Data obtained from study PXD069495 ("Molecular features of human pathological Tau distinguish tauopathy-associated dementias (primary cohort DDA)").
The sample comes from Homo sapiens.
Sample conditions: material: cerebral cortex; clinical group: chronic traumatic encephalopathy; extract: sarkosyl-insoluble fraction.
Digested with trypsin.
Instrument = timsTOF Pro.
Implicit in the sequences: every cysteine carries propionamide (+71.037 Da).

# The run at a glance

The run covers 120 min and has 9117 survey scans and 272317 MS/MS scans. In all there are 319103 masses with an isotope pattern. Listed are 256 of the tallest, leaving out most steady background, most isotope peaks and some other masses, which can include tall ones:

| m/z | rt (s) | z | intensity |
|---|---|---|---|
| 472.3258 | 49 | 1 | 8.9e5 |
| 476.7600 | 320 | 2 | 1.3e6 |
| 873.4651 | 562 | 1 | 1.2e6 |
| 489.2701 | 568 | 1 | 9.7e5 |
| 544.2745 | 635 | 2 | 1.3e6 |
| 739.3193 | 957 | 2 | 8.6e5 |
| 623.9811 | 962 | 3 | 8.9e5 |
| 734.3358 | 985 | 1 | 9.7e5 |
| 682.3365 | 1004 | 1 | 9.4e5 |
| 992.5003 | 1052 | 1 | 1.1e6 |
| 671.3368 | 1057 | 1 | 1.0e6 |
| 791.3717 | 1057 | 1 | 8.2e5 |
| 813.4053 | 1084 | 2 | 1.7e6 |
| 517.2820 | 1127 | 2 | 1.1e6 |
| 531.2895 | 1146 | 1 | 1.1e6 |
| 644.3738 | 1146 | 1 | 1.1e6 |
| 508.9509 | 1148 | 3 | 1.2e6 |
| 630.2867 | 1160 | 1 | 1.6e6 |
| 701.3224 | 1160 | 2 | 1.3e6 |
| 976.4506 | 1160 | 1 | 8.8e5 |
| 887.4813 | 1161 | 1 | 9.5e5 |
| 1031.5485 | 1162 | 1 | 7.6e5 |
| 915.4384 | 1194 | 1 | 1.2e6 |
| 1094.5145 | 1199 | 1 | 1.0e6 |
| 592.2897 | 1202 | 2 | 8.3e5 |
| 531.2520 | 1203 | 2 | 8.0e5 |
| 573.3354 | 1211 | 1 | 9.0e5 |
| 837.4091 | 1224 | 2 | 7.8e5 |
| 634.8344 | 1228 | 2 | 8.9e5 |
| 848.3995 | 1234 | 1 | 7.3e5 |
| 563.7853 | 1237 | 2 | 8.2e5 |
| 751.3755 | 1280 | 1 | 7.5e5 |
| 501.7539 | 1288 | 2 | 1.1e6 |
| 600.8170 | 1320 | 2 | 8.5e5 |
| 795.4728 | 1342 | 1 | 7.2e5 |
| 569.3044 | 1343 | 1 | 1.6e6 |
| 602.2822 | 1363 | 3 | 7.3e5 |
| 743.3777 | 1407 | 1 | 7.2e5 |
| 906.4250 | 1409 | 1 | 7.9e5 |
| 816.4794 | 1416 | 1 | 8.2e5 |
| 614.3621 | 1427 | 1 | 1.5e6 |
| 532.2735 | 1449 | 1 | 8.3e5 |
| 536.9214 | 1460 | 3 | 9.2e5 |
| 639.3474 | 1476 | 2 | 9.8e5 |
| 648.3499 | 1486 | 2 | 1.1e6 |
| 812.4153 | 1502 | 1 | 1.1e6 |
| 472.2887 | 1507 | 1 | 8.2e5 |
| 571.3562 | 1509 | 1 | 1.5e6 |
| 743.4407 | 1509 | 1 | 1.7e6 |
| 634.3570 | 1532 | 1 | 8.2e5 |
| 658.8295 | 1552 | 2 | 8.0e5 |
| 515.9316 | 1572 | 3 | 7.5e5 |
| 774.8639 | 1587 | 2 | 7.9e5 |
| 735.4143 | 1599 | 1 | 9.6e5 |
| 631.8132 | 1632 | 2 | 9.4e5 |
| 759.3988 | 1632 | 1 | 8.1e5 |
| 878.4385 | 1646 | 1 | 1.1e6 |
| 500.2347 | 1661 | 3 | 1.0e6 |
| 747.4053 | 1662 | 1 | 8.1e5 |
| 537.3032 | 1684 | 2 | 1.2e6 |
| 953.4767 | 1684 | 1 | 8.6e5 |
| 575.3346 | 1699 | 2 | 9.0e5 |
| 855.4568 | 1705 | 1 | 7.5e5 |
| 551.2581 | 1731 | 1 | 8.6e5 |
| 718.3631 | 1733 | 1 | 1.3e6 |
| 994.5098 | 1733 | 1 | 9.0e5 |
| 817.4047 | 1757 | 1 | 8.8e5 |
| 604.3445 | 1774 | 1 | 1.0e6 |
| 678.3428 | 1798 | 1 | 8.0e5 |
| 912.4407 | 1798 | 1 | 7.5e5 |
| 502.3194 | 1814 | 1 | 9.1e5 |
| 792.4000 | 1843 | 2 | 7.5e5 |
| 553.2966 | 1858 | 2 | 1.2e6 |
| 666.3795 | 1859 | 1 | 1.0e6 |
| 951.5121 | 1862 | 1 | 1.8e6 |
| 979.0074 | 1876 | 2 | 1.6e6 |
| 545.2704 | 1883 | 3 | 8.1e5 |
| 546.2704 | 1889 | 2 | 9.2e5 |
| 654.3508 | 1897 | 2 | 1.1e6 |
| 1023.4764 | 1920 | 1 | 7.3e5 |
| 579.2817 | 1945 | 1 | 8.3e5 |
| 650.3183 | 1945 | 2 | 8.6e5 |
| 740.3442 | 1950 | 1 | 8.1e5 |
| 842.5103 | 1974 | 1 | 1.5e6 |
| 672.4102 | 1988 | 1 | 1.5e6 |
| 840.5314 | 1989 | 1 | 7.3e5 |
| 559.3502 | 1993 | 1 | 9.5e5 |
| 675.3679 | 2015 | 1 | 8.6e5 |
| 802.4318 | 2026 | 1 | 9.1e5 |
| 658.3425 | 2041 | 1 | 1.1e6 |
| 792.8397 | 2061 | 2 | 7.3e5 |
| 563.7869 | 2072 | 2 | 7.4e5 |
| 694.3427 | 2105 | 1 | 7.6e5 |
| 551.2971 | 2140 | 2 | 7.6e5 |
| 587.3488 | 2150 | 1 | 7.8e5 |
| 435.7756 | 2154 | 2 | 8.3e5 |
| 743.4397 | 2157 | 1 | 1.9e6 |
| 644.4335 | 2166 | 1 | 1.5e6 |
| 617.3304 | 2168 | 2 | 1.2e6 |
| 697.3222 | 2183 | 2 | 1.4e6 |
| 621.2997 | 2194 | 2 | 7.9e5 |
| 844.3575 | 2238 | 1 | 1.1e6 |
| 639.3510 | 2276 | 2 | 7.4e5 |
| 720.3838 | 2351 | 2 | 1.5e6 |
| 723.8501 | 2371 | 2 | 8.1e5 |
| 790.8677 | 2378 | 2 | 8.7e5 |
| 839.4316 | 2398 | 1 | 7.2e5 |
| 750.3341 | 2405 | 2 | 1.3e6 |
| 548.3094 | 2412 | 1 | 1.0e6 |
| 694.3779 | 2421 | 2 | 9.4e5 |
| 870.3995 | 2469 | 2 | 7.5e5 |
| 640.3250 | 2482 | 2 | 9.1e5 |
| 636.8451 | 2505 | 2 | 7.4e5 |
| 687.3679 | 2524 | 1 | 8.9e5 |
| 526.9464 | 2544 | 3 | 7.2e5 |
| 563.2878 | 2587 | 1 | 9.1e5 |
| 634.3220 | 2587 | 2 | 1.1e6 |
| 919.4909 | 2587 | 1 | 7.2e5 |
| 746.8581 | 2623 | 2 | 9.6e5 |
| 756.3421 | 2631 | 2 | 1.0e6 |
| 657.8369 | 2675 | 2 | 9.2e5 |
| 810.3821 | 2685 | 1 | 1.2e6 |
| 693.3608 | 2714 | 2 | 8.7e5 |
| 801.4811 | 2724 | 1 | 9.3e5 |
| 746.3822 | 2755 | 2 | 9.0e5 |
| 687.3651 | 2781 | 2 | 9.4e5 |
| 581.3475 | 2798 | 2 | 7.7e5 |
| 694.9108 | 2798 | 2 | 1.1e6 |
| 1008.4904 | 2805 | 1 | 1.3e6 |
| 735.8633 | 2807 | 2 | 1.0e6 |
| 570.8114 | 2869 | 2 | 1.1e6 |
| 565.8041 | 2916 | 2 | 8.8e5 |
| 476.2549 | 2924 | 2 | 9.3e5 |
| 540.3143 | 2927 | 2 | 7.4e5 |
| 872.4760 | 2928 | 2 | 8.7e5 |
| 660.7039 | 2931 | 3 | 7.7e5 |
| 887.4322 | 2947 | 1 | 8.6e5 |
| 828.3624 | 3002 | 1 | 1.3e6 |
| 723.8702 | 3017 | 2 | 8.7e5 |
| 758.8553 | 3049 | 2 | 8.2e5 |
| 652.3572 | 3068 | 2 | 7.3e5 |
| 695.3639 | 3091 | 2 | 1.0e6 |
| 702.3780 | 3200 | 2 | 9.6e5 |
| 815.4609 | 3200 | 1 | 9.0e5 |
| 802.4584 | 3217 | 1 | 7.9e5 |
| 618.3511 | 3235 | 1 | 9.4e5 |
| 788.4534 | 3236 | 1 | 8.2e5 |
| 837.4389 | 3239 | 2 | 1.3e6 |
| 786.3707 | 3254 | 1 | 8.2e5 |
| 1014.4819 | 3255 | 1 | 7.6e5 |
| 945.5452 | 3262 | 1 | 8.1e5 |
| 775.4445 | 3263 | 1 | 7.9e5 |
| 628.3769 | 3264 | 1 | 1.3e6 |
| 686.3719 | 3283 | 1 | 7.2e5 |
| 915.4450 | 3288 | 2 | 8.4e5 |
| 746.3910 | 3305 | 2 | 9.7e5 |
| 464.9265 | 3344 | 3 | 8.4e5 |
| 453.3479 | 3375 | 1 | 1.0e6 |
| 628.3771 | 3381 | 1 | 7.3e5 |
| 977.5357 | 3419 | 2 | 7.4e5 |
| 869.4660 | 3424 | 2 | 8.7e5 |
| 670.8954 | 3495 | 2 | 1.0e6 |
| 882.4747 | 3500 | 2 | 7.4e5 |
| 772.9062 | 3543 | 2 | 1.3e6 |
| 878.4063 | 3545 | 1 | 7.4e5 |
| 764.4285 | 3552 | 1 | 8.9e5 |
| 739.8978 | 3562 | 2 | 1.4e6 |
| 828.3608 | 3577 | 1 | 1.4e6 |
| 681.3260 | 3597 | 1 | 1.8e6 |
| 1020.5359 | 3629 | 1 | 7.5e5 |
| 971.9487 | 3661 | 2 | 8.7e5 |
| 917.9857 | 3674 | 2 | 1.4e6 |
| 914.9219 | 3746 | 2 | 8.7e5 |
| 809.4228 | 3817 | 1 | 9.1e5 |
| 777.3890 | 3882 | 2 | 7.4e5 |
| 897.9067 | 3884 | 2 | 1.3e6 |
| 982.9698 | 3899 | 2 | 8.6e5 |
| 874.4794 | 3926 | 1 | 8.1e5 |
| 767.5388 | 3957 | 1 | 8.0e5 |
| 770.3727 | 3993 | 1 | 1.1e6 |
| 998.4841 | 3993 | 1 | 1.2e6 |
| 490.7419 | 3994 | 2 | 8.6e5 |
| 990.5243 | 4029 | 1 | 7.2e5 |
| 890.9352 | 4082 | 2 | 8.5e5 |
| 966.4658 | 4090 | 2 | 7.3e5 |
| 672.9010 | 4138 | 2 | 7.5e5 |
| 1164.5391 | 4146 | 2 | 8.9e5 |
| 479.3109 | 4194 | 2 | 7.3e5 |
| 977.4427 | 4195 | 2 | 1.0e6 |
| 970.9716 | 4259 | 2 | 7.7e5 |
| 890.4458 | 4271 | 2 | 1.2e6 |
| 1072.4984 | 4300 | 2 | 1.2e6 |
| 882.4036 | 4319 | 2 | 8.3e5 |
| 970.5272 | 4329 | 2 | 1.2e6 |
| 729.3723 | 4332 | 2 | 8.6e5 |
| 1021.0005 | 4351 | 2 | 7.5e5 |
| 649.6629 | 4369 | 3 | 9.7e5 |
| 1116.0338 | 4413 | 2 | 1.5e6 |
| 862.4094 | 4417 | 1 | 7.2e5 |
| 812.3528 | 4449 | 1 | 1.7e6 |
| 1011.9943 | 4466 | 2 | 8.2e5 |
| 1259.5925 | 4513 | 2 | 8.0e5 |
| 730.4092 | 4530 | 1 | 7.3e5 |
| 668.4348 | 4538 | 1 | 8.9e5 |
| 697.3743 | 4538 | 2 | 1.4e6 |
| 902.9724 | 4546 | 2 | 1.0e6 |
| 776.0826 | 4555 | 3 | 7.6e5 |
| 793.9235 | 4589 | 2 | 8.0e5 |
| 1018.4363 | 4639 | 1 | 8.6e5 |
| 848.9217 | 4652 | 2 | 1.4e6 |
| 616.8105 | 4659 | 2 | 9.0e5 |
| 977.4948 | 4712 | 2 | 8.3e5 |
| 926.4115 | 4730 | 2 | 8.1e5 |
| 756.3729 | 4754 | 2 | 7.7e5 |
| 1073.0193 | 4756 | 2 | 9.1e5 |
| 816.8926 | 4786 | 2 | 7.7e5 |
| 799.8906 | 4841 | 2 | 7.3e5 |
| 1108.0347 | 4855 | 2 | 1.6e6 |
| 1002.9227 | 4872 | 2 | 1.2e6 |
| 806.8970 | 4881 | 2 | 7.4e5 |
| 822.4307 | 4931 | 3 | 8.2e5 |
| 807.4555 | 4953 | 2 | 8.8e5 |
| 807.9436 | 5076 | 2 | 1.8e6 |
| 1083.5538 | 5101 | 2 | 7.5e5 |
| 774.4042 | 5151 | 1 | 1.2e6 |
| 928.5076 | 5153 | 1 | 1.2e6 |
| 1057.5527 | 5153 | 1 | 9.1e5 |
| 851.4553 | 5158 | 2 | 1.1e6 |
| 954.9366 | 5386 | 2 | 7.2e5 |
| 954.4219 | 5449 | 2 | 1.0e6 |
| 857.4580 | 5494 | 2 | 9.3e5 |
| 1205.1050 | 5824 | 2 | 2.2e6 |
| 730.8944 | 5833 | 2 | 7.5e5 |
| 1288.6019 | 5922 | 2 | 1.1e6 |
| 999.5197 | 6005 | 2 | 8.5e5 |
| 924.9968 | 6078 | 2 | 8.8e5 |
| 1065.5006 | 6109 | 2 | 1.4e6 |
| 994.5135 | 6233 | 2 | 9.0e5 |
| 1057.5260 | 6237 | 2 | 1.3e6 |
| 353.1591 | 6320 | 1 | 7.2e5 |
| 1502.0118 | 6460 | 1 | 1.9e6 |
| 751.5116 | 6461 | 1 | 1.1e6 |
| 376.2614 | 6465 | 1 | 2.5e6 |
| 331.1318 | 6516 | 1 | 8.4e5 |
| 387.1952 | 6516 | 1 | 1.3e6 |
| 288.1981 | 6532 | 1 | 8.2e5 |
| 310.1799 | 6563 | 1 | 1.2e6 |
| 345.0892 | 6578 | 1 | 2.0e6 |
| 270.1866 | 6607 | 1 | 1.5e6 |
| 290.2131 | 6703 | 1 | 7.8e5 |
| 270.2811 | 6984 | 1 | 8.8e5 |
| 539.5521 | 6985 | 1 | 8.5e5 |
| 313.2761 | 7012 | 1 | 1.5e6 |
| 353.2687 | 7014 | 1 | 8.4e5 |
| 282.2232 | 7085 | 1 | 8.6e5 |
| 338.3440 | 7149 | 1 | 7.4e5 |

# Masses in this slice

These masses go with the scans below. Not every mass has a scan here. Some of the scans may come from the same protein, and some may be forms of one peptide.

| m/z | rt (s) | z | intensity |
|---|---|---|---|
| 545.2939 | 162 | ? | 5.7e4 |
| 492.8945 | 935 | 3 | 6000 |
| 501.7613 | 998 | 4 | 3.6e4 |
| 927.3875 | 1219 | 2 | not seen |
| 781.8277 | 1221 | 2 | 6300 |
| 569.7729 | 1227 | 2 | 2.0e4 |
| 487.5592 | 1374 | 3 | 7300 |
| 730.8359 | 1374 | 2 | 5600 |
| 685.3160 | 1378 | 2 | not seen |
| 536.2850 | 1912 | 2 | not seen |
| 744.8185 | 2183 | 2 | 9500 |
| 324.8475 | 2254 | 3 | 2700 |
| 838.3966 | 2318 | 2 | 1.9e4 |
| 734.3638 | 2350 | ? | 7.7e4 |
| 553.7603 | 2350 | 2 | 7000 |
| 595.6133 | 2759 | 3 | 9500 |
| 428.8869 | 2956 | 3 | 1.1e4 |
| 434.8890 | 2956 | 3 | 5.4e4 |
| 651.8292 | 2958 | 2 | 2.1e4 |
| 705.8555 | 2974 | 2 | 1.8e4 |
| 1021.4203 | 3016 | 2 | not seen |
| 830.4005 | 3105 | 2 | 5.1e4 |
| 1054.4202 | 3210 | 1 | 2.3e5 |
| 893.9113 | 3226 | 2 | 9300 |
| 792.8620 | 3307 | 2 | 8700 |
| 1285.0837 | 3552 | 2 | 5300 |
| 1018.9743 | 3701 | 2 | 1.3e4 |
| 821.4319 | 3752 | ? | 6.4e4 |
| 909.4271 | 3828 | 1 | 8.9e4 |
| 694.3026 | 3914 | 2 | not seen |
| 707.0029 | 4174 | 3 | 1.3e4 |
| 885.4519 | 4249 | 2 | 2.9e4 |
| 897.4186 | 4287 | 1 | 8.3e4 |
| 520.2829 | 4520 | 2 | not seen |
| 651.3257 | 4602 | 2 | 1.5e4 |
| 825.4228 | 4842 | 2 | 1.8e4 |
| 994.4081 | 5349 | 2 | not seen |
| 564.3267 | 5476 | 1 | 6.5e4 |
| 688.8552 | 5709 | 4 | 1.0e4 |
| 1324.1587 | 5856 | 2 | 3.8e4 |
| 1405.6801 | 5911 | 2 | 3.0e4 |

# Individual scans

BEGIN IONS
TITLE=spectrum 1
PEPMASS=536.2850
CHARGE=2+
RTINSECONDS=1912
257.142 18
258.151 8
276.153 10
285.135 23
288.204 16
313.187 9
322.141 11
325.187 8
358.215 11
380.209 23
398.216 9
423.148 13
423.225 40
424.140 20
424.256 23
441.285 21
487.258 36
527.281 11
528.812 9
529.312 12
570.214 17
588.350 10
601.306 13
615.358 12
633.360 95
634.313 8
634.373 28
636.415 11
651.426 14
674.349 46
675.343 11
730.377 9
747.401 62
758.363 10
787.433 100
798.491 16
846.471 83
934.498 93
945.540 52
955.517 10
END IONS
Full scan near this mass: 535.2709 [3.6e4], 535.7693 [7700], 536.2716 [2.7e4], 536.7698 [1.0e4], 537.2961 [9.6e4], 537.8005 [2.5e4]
Matched peaks: 288.204 -> y2 +LR, 674.349 -> y5 +QEE, 787.433 -> y6 +L, 934.498 -> y7 +F, 285.135 -> b2 +HF, 398.216 -> b3 +L, 380.209 -> b3-18, 257.142 -> a2, 527.281 -> parent-18^2+
First choice: HFLQEELR
Reliability: firm

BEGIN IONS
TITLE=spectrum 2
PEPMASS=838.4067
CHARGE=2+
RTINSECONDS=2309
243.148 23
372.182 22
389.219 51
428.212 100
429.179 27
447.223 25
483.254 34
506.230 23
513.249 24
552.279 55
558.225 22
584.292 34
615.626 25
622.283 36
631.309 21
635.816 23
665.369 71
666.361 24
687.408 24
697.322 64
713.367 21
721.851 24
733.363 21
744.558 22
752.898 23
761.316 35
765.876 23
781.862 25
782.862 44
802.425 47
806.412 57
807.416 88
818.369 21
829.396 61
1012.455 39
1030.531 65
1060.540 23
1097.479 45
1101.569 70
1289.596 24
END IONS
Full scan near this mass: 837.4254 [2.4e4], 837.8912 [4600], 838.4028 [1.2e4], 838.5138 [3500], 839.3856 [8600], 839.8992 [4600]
Matched peaks: 389.219 -> y3 +NQK, 552.279 -> y4 +Y, 665.369 -> y5 +L, 802.425 -> y6 +H, 1030.531 -> y8 +DL, 1101.569 -> y9 +A, 781.862 -> y13^2+, 428.212 -> b4, 761.316 -> b7 +M(ox)AD, 506.230 -> b9^2+ +LH, 372.182 -> y3-17, 558.225 -> b5-17, 1060.540 -> b10-64, 806.412 -> parent-64^2+, 829.396 -> parent-18^2+
First choice: LGEQM(ox)ADLHLYNQK
Reliability: firm

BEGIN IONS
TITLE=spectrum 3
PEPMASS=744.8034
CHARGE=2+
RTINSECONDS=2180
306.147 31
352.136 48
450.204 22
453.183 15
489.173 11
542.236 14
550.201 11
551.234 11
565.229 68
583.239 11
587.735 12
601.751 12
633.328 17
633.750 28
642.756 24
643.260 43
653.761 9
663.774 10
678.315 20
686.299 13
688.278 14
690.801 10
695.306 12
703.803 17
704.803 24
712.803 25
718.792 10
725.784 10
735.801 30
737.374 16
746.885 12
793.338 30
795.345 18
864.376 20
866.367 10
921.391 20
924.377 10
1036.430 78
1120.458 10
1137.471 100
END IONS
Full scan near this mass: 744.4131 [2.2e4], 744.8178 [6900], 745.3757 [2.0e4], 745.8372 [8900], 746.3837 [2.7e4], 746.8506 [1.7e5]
Matched peaks: 450.204 -> y3 +ECK, 565.229 -> y4 +D, 678.315 -> y5 +I, 793.338 -> y6 +D, 864.376 -> y7 +A, 921.391 -> y8 +G, 1036.430 -> y9 +N(deam), 1137.471 -> y10 +T, 642.756 -> y11^2+ +M(ox), 352.136 -> b3 +GFM(ox), 453.183 -> b4 +T, 924.377 -> b9, 1120.458 -> y10-17, 633.750 -> y11-18^2+, 550.201 -> b5-18, 712.803 -> parent-64^2+, 735.801 -> parent-18^2+
First choice: GFM(ox)TN(deam)GADIDECK
Reliability: firm

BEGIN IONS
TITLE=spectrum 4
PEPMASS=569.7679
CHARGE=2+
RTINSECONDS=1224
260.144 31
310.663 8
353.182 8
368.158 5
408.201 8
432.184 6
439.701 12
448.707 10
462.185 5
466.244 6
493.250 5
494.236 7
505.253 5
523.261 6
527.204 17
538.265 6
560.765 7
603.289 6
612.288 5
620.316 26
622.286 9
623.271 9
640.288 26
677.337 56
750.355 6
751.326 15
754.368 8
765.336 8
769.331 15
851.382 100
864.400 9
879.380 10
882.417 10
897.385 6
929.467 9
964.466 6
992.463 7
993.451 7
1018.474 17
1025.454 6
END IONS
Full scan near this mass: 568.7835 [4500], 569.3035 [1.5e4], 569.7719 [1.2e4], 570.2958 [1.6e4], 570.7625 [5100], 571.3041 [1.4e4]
Matched peaks: 466.244 -> y3 +YQR, 523.261 -> y4 +G, 620.316 -> y5 +P, 310.663 -> y5^2+, 677.337 -> y6 +G, 851.382 -> y7 +C, 964.466 -> y8 +I, 462.185 -> b3 +CIC, 505.253 -> y4-18, 603.289 -> y5-17, 260.144 -> a2
First choice: CICGPGYQR
Reliability: firm

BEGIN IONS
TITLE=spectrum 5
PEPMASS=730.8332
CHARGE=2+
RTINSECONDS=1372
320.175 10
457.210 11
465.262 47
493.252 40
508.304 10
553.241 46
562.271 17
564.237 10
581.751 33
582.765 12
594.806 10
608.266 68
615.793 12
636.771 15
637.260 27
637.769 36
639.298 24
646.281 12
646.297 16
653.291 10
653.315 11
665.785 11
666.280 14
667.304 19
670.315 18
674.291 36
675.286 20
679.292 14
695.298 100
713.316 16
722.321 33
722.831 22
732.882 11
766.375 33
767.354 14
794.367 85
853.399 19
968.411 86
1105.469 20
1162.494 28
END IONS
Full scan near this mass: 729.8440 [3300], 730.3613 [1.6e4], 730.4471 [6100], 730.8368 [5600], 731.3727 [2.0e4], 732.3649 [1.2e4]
Matched peaks: 608.266 -> y6, 695.298 -> y7 +S, 794.367 -> y8 +V, 968.411 -> y9 +C, 1105.469 -> y10 +H, 553.241 -> y10^2+, 1162.494 -> y11 +G, 581.751 -> y11^2+, 674.291 -> y13^2+ +GQ, 493.252 -> b5, 667.304 -> b6 +C, 766.375 -> b7 +V, 853.399 -> b8 +S, 636.771 -> y12-18^2+, 465.262 -> a5, 722.321 -> parent-17^2+
First choice: IGQGHCVSGMGMGR
Reliability: firm

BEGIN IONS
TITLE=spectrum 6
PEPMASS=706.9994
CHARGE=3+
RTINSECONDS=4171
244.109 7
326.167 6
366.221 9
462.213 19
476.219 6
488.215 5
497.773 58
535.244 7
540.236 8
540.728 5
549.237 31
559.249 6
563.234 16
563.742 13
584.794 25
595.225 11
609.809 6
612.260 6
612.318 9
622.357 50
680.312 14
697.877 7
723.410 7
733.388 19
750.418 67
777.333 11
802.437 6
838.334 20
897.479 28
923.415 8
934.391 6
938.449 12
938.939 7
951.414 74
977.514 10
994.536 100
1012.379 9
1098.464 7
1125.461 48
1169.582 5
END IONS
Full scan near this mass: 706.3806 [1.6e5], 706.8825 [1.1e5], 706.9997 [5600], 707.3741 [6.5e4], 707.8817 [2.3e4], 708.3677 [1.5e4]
Matched peaks: 622.357 -> y6, 750.418 -> y7 +Q, 897.479 -> y8 +F, 994.536 -> y9 +P, 497.773 -> y9^2+, 584.794 -> y10^2+ +C, 938.449 -> y16^2+, 244.109 -> b2 +GW, 535.244 -> b5 +GPH, 838.334 -> b7 +CE, 951.414 -> b8 +I, 1125.461 -> b9 +C, 563.234 -> b9^2+, 733.388 -> y7-17, 977.514 -> y9-17, 923.415 -> a8
First choice: GWGPHCEICPFQGTVAFK
Reliability: good

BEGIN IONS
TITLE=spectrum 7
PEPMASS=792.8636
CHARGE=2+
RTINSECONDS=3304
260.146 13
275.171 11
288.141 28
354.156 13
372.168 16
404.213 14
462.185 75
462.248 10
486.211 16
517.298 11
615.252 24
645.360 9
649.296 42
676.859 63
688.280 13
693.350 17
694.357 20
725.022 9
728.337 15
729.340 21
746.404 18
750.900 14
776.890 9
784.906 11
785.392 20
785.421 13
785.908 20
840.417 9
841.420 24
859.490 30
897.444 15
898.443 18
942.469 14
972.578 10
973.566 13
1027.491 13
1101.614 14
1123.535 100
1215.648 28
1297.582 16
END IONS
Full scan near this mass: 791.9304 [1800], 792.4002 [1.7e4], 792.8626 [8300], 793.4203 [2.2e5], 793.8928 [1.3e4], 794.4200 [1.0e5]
Matched peaks: 693.350 -> y7, 840.417 -> y8 +F, 897.444 -> y9 +G, 1123.535 -> y11 +PE, 1297.582 -> y12 +C, 649.296 -> y12^2+, 288.141 -> b2 +CL, 462.185 -> b3 +C, 688.280 -> b5 +PE, 260.146 -> a2
First choice: CLCPEGFSLSSSGR
Reliability: good

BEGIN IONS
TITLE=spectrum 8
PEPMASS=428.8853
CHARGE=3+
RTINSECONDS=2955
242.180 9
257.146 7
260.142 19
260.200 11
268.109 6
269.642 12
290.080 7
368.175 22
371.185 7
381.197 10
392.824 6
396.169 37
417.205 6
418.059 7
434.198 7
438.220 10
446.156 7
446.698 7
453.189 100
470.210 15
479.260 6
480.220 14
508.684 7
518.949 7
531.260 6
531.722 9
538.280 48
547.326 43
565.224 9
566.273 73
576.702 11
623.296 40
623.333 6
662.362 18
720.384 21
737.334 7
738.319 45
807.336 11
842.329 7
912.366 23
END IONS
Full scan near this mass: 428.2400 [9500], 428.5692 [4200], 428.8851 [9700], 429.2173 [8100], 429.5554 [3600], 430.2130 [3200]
Matched peaks: 260.200 -> y2 +IK, 547.326 -> y4 +CI, 662.362 -> y5 +D, 396.169 -> b3 +(pyro)-EFH, 453.189 -> b4 +G, 566.273 -> b5 +L, 623.296 -> b6 +G, 738.319 -> b7 +D, 912.366 -> b8 +C, 368.175 -> a3, 538.280 -> a5, 290.080 -> int. DC
First choice: (pyro)-EFHGLGDCIIK
Reliability: fair

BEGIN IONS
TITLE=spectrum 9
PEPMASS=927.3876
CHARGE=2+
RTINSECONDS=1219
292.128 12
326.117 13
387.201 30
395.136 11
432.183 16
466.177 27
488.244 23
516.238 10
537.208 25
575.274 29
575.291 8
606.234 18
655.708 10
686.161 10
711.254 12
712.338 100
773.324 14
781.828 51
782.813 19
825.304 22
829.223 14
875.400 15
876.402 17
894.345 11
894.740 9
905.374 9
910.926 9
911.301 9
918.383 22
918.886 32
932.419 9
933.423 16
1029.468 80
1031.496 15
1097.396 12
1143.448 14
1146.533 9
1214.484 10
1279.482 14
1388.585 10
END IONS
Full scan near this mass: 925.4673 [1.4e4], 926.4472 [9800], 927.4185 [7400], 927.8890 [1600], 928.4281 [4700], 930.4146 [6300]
Matched peaks: 387.201 -> y3 +PDR, 488.244 -> y4 +T, 575.274 -> y5 +S, 712.338 -> y6 +H, 875.400 -> y7 +Y, 932.419 -> y8 +G, 1029.468 -> y9 +P, 1388.585 -> y12 +ACN, 781.828 -> y13^2+ +C, 292.128 -> b2 +YQ, 466.177 -> b3 +C, 537.208 -> b4 +A, 711.254 -> b5 +C, 825.304 -> b6 +N, 1279.482 -> b10, 782.813 -> b13^2+ +STP, 773.324 -> y13-17^2+, 918.383 -> parent-18^2+, 918.886 -> parent-17^2+, 432.183 -> int. NPGY, 876.402 -> y7 isotope
First choice: YQCACNPGYHSTPDR
Reliability: firm

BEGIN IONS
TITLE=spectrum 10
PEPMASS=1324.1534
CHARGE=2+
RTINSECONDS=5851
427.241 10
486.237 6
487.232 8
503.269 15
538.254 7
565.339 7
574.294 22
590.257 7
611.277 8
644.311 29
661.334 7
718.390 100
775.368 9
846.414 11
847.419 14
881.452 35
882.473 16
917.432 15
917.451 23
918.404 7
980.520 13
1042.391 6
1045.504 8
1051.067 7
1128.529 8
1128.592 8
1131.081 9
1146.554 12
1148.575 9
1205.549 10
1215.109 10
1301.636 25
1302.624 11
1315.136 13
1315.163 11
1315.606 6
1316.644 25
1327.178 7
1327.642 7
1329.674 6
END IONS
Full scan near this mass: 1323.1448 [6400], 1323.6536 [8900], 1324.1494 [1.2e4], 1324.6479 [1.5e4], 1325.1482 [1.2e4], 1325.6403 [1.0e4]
Matched peaks: 718.390 -> y6, 881.452 -> y7 +Y, 980.520 -> y8 +V, 1301.636 -> y10 +CF, 1215.109 -> y24^2+, 503.269 -> b5, 574.294 -> b6 +A, 661.334 -> b7 +S, 775.368 -> b9 +GG, 846.414 -> b10 +A, 917.451 -> b11 +A, 1045.504 -> b13 +GA, 1146.554 -> b14 +T, 486.237 -> b5-17, 644.311 -> b7-17, 1128.529 -> b14-18, 1315.136 -> parent-18^2+
First choice: FAGNLASGGAAGATSLCFVYPLDFAR
Reliability: firm

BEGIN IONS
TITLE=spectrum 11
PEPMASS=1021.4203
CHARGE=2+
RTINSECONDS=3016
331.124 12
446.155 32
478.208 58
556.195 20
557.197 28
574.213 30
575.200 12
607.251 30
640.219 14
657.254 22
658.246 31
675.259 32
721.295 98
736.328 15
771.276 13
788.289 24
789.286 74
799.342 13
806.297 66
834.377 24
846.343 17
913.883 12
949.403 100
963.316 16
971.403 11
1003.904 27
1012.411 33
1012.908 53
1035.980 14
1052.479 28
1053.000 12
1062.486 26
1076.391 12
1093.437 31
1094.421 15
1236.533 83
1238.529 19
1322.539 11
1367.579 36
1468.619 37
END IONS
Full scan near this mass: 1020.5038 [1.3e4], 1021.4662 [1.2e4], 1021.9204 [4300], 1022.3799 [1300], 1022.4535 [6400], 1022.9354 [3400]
Matched peaks: 478.208 -> y3 +CER, 607.251 -> y4 +E, 721.295 -> y5 +N, 834.377 -> y6 +I, 949.403 -> y7 +D, 1062.486 -> y8 +L, 1236.533 -> y9 +C, 1367.579 -> y10 +M, 1468.619 -> y11 +T, 913.883 -> y14^2+ +DDQ, 331.124 -> b3 +TND, 446.155 -> b4 +D, 574.213 -> b5 +Q, 675.259 -> b6 +T, 806.297 -> b7 +M, 1093.437 -> b9 +CL, 556.195 -> b5-18, 657.254 -> b6-18, 788.289 -> b7-18, 963.316 -> b8-17, 1076.391 -> b9-17, 1012.411 -> parent-18^2+, 1012.908 -> parent-17^2+
First choice: TNDDQTMCLDINECER
Reliability: firm

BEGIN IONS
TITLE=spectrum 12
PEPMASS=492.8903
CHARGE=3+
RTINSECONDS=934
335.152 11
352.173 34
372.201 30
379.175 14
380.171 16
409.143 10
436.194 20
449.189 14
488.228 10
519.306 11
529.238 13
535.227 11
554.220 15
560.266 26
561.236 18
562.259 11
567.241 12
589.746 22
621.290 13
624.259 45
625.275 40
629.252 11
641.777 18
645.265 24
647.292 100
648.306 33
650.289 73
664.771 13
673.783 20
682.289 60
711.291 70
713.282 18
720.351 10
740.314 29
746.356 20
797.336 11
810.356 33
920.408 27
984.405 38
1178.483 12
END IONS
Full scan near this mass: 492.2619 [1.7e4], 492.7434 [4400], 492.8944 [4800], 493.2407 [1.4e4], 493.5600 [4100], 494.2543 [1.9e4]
Against scan 5, this peptide measures about 16.00 Da heavier. Shifted by that mass, divided by the ion's charge: that scan's y6 to 624.259, y7 to 711.291, y8 to 810.356, y9 to 984.405, y10^2+ to 561.236.
Matched peaks: 379.175 -> y3 +M(ox)GR, 436.194 -> y4 +G, 567.241 -> y5 +M, 624.259 -> y6 +G, 711.291 -> y7 +S, 810.356 -> y8 +V, 984.405 -> y9 +C, 561.236 -> y10^2+ +H, 1178.483 -> y11 +G, 589.746 -> y11^2+, 682.289 -> y13^2+ +GQ, 372.201 -> y4-64, 647.292 -> y7-64, 746.356 -> y8-64, 920.408 -> y9-64, 529.238 -> y10-64^2+, 645.265 -> y12-17^2+, 650.289 -> y13-64^2+
First choice: IGQGHCVSGMGM(ox)GR
Reliability: firm

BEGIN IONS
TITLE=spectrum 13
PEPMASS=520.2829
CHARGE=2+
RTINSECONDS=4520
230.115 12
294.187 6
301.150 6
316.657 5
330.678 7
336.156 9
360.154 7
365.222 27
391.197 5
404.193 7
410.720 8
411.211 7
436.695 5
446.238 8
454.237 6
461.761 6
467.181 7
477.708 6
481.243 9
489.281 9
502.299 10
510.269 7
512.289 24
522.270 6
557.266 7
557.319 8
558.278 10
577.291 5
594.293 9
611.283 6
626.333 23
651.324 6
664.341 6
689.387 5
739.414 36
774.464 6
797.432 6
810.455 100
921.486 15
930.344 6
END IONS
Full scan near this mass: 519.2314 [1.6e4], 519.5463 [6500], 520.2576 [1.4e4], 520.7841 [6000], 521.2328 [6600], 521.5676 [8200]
Matched peaks: 294.187 -> y2 +FK, 365.222 -> y3 +A, 512.289 -> y4 +F, 626.333 -> y5 +N, 739.414 -> y6 +L, 810.455 -> y7 +A, 230.115 -> b2 +TQ, 301.150 -> b3 +A, 921.486 -> y8-17, 510.269 -> b5-18
First choice: TQALNFAFK
Reliability: firm

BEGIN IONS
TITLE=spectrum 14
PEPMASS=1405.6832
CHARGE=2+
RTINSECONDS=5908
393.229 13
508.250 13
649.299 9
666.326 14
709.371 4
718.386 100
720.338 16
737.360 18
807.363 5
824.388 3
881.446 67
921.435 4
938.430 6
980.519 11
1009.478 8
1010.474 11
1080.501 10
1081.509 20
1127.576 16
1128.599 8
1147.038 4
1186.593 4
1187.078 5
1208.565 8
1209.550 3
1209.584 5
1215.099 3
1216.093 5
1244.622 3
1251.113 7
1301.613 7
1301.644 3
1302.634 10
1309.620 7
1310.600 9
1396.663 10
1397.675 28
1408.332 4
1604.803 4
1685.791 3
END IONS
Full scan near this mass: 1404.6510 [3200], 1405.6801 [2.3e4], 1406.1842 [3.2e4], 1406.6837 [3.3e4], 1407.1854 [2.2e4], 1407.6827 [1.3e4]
Compared with scan 10, this peptide measures about 163.06 Da heavier. Recurring here: that scan's y6, y7, y8, y10 and y24^2+. Shifted by that mass: that scan's b5 to 666.326 (b6 here), b6 to 737.360 (b7 here), b7 to 824.388 (b8 here), b9 to 938.430 (b10 here), b10 to 1009.478 (b11 here).
Matched peaks: 393.229 -> y3 +FAR, 508.250 -> y4 +D, 718.386 -> y6 +PL, 881.446 -> y7 +Y, 980.519 -> y8 +V, 1127.576 -> y9 +F, 1301.644 -> y10 +C, 1186.593 -> y23^2+, 1215.099 -> y24^2+ +G, 666.326 -> b6, 737.360 -> b7 +A, 824.388 -> b8 +S, 938.430 -> b10 +GG, 1009.478 -> b11 +A, 1080.501 -> b12 +A, 1208.565 -> b14 +GA, 1309.620 -> b15 +T, 1396.663 -> b16 +S, 1397.675 -> y11-17, 649.299 -> b6-17, 720.338 -> b7-17, 807.363 -> b8-17
First choice: YFAGNLASGGAAGATSLCFVYPLDFAR
Reliability: firm

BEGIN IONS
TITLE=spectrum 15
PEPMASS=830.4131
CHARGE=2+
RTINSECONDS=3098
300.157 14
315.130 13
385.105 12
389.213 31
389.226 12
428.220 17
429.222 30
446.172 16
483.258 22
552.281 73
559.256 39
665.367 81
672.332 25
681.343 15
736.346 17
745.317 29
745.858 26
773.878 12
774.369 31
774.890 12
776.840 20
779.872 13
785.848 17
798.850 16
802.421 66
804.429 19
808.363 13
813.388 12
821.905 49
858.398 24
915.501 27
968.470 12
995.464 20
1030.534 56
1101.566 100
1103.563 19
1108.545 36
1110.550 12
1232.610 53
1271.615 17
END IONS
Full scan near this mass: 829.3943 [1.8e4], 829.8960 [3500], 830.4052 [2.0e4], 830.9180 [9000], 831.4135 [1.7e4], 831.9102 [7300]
Relative to scan 2, the neutral mass is about 15.99 Da lighter. The peaks in common include that scan's b4, y3, y4, y5, y6, y8 and y9. Shifted by that mass, divided by the ion's charge: that scan's b7 to 745.317, y13^2+ to 773.878.
Matched peaks: 389.213 -> y3 +NQK, 552.281 -> y4 +Y, 665.367 -> y5 +L, 802.421 -> y6 +H, 915.501 -> y7 +L, 1030.534 -> y8 +D, 1101.566 -> y9 +A, 1232.610 -> y10 +M, 773.878 -> y13^2+ +GEQ, 300.157 -> b3 +LGE, 428.220 -> b4 +Q, 559.256 -> b5 +M, 745.317 -> b7 +AD, 858.398 -> b8 +L, 995.464 -> b9 +H, 1108.545 -> b10 +L, 1271.615 -> b11 +Y, 672.332 -> y11-17^2+, 736.346 -> y12-18^2+, 821.905 -> parent-17^2+, 315.130 -> int. GEQ, 446.172 -> int. GEQM
First choice: LGEQMADLHLYNQK
Reliability: firm

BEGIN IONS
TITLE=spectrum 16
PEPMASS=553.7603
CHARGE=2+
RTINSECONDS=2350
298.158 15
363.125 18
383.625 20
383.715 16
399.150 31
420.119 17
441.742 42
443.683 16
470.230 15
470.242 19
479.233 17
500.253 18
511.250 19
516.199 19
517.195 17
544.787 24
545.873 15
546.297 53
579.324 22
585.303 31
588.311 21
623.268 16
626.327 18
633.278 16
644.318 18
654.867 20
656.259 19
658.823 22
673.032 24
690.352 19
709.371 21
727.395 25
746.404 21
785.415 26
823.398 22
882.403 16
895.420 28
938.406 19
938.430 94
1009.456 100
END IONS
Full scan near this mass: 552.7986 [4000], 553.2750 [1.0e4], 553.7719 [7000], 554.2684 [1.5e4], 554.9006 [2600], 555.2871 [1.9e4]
Matched peaks: 579.324 -> y4, 823.398 -> y6 +DE, 1009.456 -> y8 +AD, 399.150 -> b4, 690.352 -> y5-18, 623.268 -> b6-18
First choice: PADDELYQR
Reliability: firm

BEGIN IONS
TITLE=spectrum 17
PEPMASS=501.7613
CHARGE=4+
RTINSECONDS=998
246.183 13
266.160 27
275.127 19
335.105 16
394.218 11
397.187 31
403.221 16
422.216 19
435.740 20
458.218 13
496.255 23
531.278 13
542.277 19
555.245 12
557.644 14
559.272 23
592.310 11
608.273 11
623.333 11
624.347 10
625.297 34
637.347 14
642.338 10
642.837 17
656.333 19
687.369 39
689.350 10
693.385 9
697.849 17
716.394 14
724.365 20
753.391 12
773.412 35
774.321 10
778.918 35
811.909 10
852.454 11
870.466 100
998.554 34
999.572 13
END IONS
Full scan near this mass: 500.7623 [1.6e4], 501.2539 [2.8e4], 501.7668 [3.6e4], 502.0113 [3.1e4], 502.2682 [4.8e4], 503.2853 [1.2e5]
Matched peaks: -
First choice: none found

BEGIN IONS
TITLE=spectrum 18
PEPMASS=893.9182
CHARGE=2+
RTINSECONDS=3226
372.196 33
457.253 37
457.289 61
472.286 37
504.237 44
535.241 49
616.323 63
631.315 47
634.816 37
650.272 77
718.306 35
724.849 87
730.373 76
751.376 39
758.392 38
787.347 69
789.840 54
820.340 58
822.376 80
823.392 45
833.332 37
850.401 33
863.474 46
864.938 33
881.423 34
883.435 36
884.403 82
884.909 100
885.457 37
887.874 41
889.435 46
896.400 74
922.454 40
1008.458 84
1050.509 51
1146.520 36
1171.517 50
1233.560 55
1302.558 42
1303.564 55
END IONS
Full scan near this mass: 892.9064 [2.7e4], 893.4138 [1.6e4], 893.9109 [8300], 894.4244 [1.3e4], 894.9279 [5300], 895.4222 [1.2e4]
Matched peaks: 535.241 -> y3 +CWR, 650.272 -> y4 +D, 850.401 -> y6 +TV, 1008.458 -> y8 +TG, 1171.517 -> y9 +Y, 1302.558 -> y10 +M, 616.323 -> b6, 884.909 -> parent-18^2+, 1303.564 -> y10 isotope
First choice: KGADIMYTGTVDCWR
Reliability: good

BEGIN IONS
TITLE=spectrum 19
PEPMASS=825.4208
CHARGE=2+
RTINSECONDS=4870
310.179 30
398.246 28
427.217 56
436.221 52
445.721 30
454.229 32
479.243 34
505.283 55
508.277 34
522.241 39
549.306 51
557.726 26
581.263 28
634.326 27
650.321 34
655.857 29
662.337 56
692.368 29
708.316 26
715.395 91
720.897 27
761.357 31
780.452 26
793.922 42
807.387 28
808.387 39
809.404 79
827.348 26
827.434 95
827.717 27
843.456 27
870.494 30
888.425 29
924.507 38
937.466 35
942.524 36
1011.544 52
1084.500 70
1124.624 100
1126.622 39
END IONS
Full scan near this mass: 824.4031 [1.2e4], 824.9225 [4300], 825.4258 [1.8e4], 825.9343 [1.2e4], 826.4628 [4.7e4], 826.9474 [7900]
Matched peaks: 715.395 -> y6, 843.456 -> y7 +Q, 942.524 -> y8 +V, 522.241 -> b4, 708.316 -> b5 +W, 807.387 -> b6 +V, 924.507 -> y8-18
First choice: NLFM(ox)WVQPEITQK
Reliability: good

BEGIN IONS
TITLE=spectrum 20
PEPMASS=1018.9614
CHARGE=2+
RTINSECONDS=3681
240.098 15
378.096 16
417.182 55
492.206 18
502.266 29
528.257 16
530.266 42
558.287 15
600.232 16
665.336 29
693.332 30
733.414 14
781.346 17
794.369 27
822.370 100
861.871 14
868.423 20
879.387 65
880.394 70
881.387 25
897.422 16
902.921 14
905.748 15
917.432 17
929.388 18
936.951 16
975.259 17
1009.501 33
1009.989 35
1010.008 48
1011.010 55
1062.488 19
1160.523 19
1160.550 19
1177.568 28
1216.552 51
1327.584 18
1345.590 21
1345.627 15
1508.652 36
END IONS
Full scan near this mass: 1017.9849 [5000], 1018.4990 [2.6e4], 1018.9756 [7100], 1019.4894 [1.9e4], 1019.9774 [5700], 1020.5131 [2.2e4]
Matched peaks: -
First choice: unidentified

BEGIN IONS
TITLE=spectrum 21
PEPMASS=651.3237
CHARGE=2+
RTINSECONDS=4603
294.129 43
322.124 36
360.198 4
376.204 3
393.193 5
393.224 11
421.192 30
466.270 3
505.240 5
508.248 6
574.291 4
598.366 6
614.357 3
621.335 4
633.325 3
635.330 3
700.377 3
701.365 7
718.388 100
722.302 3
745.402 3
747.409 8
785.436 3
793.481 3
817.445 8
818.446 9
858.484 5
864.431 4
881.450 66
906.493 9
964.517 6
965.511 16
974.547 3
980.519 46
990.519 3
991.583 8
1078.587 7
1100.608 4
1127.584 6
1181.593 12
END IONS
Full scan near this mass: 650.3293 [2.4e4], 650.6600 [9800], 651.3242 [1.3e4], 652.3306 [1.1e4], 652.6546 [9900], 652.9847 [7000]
Relative to scan 10, the neutral mass is about 1345.66 Da lighter. Shared peaks include scan 10's y6, y7 and y8.
Matched peaks: 393.224 -> y3 +FAR, 508.248 -> y4 +D, 621.335 -> y5 +L, 718.388 -> y6 +P, 881.450 -> y7 +Y, 980.519 -> y8 +V, 1127.584 -> y9 +F, 322.124 -> b2 +CF, 421.192 -> b3 +V, 700.377 -> y6-18, 701.365 -> y6-17, 864.431 -> y7-17, 294.129 -> a2, 393.193 -> a3
First choice: CFVYPLDFAR
Reliability: firm

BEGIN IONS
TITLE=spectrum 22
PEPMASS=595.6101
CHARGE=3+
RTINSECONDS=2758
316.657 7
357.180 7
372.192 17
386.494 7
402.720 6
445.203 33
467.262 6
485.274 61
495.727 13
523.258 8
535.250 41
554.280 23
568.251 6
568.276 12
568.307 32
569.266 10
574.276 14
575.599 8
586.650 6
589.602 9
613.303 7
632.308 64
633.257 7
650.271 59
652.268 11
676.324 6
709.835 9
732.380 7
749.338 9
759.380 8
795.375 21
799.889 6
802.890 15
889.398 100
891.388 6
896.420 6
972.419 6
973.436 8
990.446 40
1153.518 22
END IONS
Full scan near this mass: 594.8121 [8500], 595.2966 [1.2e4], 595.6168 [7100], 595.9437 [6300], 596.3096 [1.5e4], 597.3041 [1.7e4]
Matched peaks: 535.250 -> y3 +CWR, 650.271 -> y4 +D, 749.338 -> y5 +V, 889.398 -> y7 +GT(-h2o), 445.203 -> y7^2+, 990.446 -> y8 +T, 495.727 -> y8^2+, 1153.518 -> y9 +Y, 372.192 -> b4, 485.274 -> b5 +I, 632.308 -> b6 +M(ox), 316.657 -> b6^2+, 795.375 -> b7 +Y, 896.420 -> b8 +T, 568.276 -> b11^2+ +GT(-h2o)V, 568.251 -> y9-18^2+, 467.262 -> b5-18, 568.307 -> b6-64, 574.276 -> parent-64^3+, 589.602 -> parent-18^3+, 357.180 -> int. GADI
First choice: KGADIM(ox)YTGT(-h2o)VDCWR
Reliability: good

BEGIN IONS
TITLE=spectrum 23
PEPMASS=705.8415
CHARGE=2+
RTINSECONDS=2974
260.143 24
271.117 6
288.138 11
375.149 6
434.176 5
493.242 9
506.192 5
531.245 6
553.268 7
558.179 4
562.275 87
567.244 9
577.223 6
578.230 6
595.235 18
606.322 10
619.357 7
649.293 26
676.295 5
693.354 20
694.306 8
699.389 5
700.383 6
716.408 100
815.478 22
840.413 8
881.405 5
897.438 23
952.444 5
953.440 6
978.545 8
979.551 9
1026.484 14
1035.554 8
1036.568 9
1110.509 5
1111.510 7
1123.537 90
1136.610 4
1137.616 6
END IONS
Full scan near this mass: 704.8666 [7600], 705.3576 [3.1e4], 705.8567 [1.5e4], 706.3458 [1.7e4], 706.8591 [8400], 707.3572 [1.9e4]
Relative to scan 7, the neutral mass is about 174.04 Da lighter. Shared peaks include scan 7's y7, y8, y9, y11 and y12^2+. Moved by the same mass: scan 7's b3 to 288.138 (b2 here).
Matched peaks: 493.242 -> y5, 606.322 -> y6 +L, 693.354 -> y7 +S, 840.413 -> y8 +F, 897.438 -> y9 +G, 1026.484 -> y10 +E, 1123.537 -> y11 +P, 562.275 -> y11^2+, 649.293 -> y12^2+ +C, 288.138 -> b2 +LC, 553.268 -> y11-18^2+, 260.143 -> a2
First choice: LCPEGFSLSSSGR
Reliability: firm

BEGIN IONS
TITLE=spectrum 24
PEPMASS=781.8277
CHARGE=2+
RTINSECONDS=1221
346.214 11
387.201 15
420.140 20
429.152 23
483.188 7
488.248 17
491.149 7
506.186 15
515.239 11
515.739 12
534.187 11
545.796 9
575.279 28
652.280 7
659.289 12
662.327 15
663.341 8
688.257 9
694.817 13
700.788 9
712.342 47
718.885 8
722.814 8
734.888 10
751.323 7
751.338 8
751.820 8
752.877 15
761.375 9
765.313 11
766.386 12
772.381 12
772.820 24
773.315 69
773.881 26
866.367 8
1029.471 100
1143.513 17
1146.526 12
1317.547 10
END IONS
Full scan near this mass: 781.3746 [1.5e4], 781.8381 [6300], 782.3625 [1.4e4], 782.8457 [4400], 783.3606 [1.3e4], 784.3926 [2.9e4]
Relative to scan 9, this peptide measures about 291.12 Da lighter. Shared peaks include scan 9's y3, y4, y5, y6 and y9. Shifted by that mass: that scan's b5 to 420.140 (b3 here), b6 to 534.187 (b4 here).
Matched peaks: 387.201 -> y3 +PDR, 488.248 -> y4 +T, 575.279 -> y5 +S, 712.342 -> y6 +H, 1029.471 -> y9 +PGY, 515.239 -> y9^2+, 1143.513 -> y10 +N, 1317.547 -> y11 +C, 659.289 -> y11^2+, 694.817 -> y12^2+ +A, 420.140 -> b3 +CAC, 534.187 -> b4 +N, 688.257 -> b6 +PG, 506.186 -> a4, 772.820 -> parent-18^2+, 773.315 -> parent-17^2+, 515.739 -> y9^2+ isotope
First choice: CACNPGYHSTPDR
Reliability: firm

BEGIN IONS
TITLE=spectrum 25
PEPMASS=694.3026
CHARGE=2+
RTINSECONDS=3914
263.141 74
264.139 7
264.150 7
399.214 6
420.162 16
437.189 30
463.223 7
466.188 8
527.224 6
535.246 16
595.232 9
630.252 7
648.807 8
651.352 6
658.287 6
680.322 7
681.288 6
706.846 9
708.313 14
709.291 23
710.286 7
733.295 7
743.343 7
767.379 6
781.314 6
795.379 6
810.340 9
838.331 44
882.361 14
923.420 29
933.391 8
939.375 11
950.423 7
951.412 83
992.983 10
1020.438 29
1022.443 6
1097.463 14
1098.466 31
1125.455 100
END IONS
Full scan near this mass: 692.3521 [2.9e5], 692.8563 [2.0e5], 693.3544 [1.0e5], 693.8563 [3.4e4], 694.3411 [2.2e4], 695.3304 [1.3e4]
Compared with scan 6, the neutral mass is about 731.39 Da lighter. Recurring here: that scan's b5, b7, b8 and b9.
Matched peaks: 263.141 -> y2 +PF, 437.189 -> y3 +C, 535.246 -> b5, 709.291 -> b6 +C, 838.331 -> b7 +E, 951.412 -> b8 +I, 1125.455 -> b9 +C, 933.391 -> b8-18, 810.340 -> a7, 923.420 -> a8, 466.188 -> int. GPHC
First choice: GWGPHCEICPF
Reliability: firm

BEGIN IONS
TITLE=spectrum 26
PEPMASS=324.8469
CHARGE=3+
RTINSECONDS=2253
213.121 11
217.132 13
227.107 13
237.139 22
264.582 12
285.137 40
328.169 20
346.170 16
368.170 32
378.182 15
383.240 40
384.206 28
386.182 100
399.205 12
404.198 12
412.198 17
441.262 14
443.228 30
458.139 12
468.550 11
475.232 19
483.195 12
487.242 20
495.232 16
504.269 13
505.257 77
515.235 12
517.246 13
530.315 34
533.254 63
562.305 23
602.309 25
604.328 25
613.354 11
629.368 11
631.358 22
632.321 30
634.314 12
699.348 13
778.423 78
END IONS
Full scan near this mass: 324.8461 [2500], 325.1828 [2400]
Matched peaks: 383.240 -> y3 +HVK, 631.358 -> y5 +TF, 778.423 -> y6 +F, 443.228 -> b4, 368.170 -> int. TFH-18, 386.182 -> int. TFH, 533.254 -> int. FTFH
First choice: PPFTFHVK
Reliability: good

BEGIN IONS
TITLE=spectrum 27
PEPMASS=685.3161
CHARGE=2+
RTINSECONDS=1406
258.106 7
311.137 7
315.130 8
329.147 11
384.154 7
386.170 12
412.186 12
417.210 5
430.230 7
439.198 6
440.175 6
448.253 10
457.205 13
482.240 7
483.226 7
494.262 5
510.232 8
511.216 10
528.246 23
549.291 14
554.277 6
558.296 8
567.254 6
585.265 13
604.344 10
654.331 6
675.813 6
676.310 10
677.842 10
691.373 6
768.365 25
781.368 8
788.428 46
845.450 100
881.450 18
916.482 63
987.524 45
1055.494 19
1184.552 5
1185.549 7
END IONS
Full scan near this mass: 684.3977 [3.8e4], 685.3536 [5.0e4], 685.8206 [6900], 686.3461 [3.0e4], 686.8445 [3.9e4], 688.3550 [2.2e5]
Matched peaks: 482.240 -> y4, 654.331 -> y6 +TA, 768.365 -> y7 +N, 881.450 -> y8 +I, 1055.494 -> y9 +C, 528.246 -> y9^2+, 1184.552 -> y10 +E, 315.130 -> b3 +NAE, 676.310 -> parent-18^2+, 1185.549 -> y10 isotope
First choice: NAECINTAGSYR
Reliability: firm

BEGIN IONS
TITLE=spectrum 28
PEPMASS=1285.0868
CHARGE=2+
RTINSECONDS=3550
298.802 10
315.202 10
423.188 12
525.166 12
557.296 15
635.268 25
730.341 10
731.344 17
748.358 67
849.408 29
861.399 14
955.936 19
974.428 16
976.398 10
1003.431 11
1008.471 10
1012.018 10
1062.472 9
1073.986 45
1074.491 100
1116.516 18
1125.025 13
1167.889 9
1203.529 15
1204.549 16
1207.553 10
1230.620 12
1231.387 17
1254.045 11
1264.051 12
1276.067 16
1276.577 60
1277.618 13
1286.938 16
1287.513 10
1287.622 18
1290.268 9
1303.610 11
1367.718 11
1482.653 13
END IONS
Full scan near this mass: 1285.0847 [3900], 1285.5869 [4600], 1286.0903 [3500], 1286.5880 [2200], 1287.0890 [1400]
Matched peaks: 315.202 -> y3 +APK, 557.296 -> y5 +NQ, 731.344 -> y6 +C, 974.428 -> y8 +NE, 1073.986 -> y19^2+, 423.188 -> b4, 635.268 -> b6 +PD, 748.358 -> b7 +I, 849.408 -> b8 +T, 1482.653 -> b14, 730.341 -> b7-18, 1276.067 -> parent-18^2+, 1276.577 -> parent-17^2+, 1074.491 -> y19^2+ isotope
First choice: TGYTPDITGTSCVDLNECNQAPK
Reliability: good

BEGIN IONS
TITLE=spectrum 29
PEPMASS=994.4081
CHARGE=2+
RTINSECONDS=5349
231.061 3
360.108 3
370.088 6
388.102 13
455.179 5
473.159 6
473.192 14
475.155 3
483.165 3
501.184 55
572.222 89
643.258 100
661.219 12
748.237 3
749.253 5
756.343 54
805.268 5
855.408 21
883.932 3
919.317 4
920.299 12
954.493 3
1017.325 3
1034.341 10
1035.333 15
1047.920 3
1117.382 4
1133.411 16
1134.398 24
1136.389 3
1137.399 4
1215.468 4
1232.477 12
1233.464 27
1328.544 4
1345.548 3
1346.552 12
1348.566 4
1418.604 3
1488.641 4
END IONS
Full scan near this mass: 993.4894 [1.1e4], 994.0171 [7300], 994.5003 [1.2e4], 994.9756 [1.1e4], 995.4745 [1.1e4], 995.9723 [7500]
Matched peaks: -
First choice: unknown

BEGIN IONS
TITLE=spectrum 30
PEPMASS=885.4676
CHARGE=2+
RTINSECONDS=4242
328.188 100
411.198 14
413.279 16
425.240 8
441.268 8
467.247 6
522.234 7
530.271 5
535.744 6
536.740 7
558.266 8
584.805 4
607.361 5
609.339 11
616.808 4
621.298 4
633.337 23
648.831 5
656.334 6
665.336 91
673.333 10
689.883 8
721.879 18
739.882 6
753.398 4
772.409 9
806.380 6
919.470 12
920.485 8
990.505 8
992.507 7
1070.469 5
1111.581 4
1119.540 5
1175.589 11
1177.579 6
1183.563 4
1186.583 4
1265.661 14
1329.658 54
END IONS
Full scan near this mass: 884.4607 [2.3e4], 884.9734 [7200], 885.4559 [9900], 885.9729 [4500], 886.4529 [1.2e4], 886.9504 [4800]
Matched peaks: 673.333 -> y5, 772.409 -> y6 +V, 919.470 -> y7 +F, 990.505 -> y8 +A, 1175.589 -> y11 +GGA, 616.808 -> y12^2+ +G, 1329.658 -> y13 +P, 665.336 -> y13^2+, 721.879 -> y14^2+ +L, 328.188 -> b3 +VID, 441.268 -> b4 +L, 609.339 -> y5-64, 584.805 -> y12-64^2+, 1265.661 -> y13-64, 633.337 -> y13-64^2+, 656.334 -> y13-18^2+, 413.279 -> a4, 411.198 -> int. PGGGAA
First choice: VIDLPGGGAAFVM(ox)EHLK
Reliability: firm

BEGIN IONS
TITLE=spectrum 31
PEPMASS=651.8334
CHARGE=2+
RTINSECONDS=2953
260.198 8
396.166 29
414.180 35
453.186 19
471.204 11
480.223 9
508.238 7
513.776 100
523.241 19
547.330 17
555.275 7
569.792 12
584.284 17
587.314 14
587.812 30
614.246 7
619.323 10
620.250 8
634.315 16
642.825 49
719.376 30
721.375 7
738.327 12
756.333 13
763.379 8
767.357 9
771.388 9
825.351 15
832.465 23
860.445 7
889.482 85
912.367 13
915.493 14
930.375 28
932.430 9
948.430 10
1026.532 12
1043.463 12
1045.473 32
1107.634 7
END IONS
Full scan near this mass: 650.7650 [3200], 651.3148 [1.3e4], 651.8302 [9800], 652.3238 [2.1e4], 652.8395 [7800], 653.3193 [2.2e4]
Matched peaks: 260.198 -> y2 +IK, 547.330 -> y4 +CI, 719.376 -> y6 +GD, 832.465 -> y7 +L, 889.482 -> y8 +G, 1026.532 -> y9 +H, 513.776 -> y9^2+, 587.314 -> y10^2+ +F, 414.180 -> b3 +EFH, 471.204 -> b4 +G, 584.284 -> b5 +L, 756.333 -> b7 +GD, 930.375 -> b8 +C, 1043.463 -> b9 +I, 396.166 -> b3-18, 453.186 -> b4-18, 738.327 -> b7-18, 912.367 -> b8-18, 642.825 -> parent-18^2+
First choice: EFHGLGDCIIK
Reliability: firm

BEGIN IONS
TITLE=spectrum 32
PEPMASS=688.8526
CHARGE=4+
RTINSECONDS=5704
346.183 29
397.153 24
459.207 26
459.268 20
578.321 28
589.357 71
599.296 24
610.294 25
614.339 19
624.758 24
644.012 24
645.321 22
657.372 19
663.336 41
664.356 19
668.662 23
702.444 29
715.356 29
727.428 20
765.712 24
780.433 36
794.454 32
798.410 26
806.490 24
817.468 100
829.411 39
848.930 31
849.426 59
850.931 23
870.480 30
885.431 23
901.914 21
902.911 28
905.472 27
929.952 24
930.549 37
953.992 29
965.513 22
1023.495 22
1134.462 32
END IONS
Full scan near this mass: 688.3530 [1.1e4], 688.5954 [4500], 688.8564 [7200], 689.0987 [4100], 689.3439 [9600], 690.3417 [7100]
Matched peaks: 798.410 -> y13^2+, 848.930 -> y14^2+ +T, 905.472 -> y15^2+ +L, 953.992 -> y16^2+ +P, 346.183 -> b3 +VVM(ox), 459.268 -> b4 +I, 849.426 -> y14^2+ isotope
First choice: VVM(ox)ITGDNPLTACHVAQELHFIEK
Reliability: good
Likely interfering peptide: IPHFGYCDEIDLTELVK (3+, m/z 688.34): 589.357 -> y5, 702.444 -> y6, 715.356 -> b6, 817.468 -> y7

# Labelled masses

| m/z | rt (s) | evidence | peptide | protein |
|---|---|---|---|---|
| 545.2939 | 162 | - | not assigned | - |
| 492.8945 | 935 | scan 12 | IGQGHCVSGMGM(ox)GR | FBN1 |
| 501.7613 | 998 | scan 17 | not assigned | - |
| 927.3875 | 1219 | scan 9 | YQCACNPGYHSTPDR | FBN1 |
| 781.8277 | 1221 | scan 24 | CACNPGYHSTPDR | FBN1 |
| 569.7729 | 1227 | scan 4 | CICGPGYQR | FBN1 |
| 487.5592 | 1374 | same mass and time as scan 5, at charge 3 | IGQGHCVSGMGMGR | FBN1 |
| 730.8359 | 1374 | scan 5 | IGQGHCVSGMGMGR | FBN1 |
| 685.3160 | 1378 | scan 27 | NAECINTAGSYR | FBN1 |
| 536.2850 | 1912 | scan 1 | HFLQEELR | GRAMD4 |
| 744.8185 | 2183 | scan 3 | GFM(ox)TN(deam)GADIDECK | FBN1 |
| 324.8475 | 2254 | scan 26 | PPFTFHVK | CAVIN1 |
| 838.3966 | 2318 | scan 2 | LGEQM(ox)ADLHLYNQK | FN3K |
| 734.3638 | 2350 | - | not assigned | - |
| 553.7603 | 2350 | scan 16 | PADDELYQR | NDUFAF3 |
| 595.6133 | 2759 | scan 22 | KGADIM(ox)YTGT(-h2o)VDCWR | SLC25A4 (or a close relative) |
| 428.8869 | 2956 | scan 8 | (pyro)-EFHGLGDCIIK (uncertain) | SLC25A4, if the peptide is right |
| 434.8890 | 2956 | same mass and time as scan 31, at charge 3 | EFHGLGDCIIK | SLC25A4 |
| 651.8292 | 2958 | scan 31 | EFHGLGDCIIK | SLC25A4 |
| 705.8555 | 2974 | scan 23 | LCPEGFSLSSSGR | FBN1 |
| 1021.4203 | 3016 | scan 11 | TNDDQTMCLDINECER | FBN1 |
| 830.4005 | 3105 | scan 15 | LGEQMADLHLYNQK | FN3K |
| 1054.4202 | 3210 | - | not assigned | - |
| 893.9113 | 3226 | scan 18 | KGADIMYTGTVDCWR | SLC25A4 (or a close relative) |
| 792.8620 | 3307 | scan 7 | CLCPEGFSLSSSGR | FBN1 |
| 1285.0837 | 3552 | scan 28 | TGYTPDITGTSCVDLNECNQAPK | FBN1 |
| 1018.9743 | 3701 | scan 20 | not assigned | - |
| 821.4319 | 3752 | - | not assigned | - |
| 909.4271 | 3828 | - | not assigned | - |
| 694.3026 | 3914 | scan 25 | GWGPHCEICPF | FBN1 |
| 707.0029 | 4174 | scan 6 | GWGPHCEICPFQGTVAFK | FBN1 |
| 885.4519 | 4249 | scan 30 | VIDLPGGGAAFVM(ox)EHLK | FN3K |
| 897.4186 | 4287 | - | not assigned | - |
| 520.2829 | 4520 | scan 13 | TQALNFAFK | SLC25A4 (or a close relative) |
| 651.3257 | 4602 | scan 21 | CFVYPLDFAR | SLC25A4 (or a close relative) |
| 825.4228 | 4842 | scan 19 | NLFM(ox)WVQPEITQK | GRAMD4 |
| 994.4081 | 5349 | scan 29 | not assigned | - |
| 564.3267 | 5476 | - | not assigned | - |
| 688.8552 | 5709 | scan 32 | VVM(ox)ITGDNPLTACHVAQELHFIEK | ATP13A1 |
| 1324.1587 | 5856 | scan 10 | FAGNLASGGAAGATSLCFVYPLDFAR | SLC25A4 (or a close relative) |
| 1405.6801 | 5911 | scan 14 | YFAGNLASGGAAGATSLCFVYPLDFAR | SLC25A4 (or a close relative) |

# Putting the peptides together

- Scans 1 and 19: 2 peptides of GRAM domain-containing protein 4 (GRAMD4, Q6IC98). These scans cover residues 92-99 and 325-337 of its 578 residues.
- Scans 2, 15 and 30: 2 peptides of Fructosamine-3-kinase (FN3K, Q9H479). These scans cover residues 76-92 and 103-116 of its 309 residues.
- Scans 3, 4, 5, 6, 7, 9, 11, 12, 23, 24, 25, 27 and 28: 12 peptides of Fibrillin-1 (FBN1, P35555). These scans cover residues 1178-1192, 1821-1832, 1882-1897, 2038-2051, 2274-2282, 2370-2387, 2395-2407, 2431-2453 and 2681-2694 of its 2871 residues.
- Scans 10, 13, 14, 18, 21, 22 and 31: 6 peptides of ADP/ATP translocase 1 (SLC25A4, P12235). These scans cover residues 84-92, 112-138, 153-163 and 245-259 of its 298 residues. 5 of the peptides could also come from a close relative. Scan 8 may belong here too.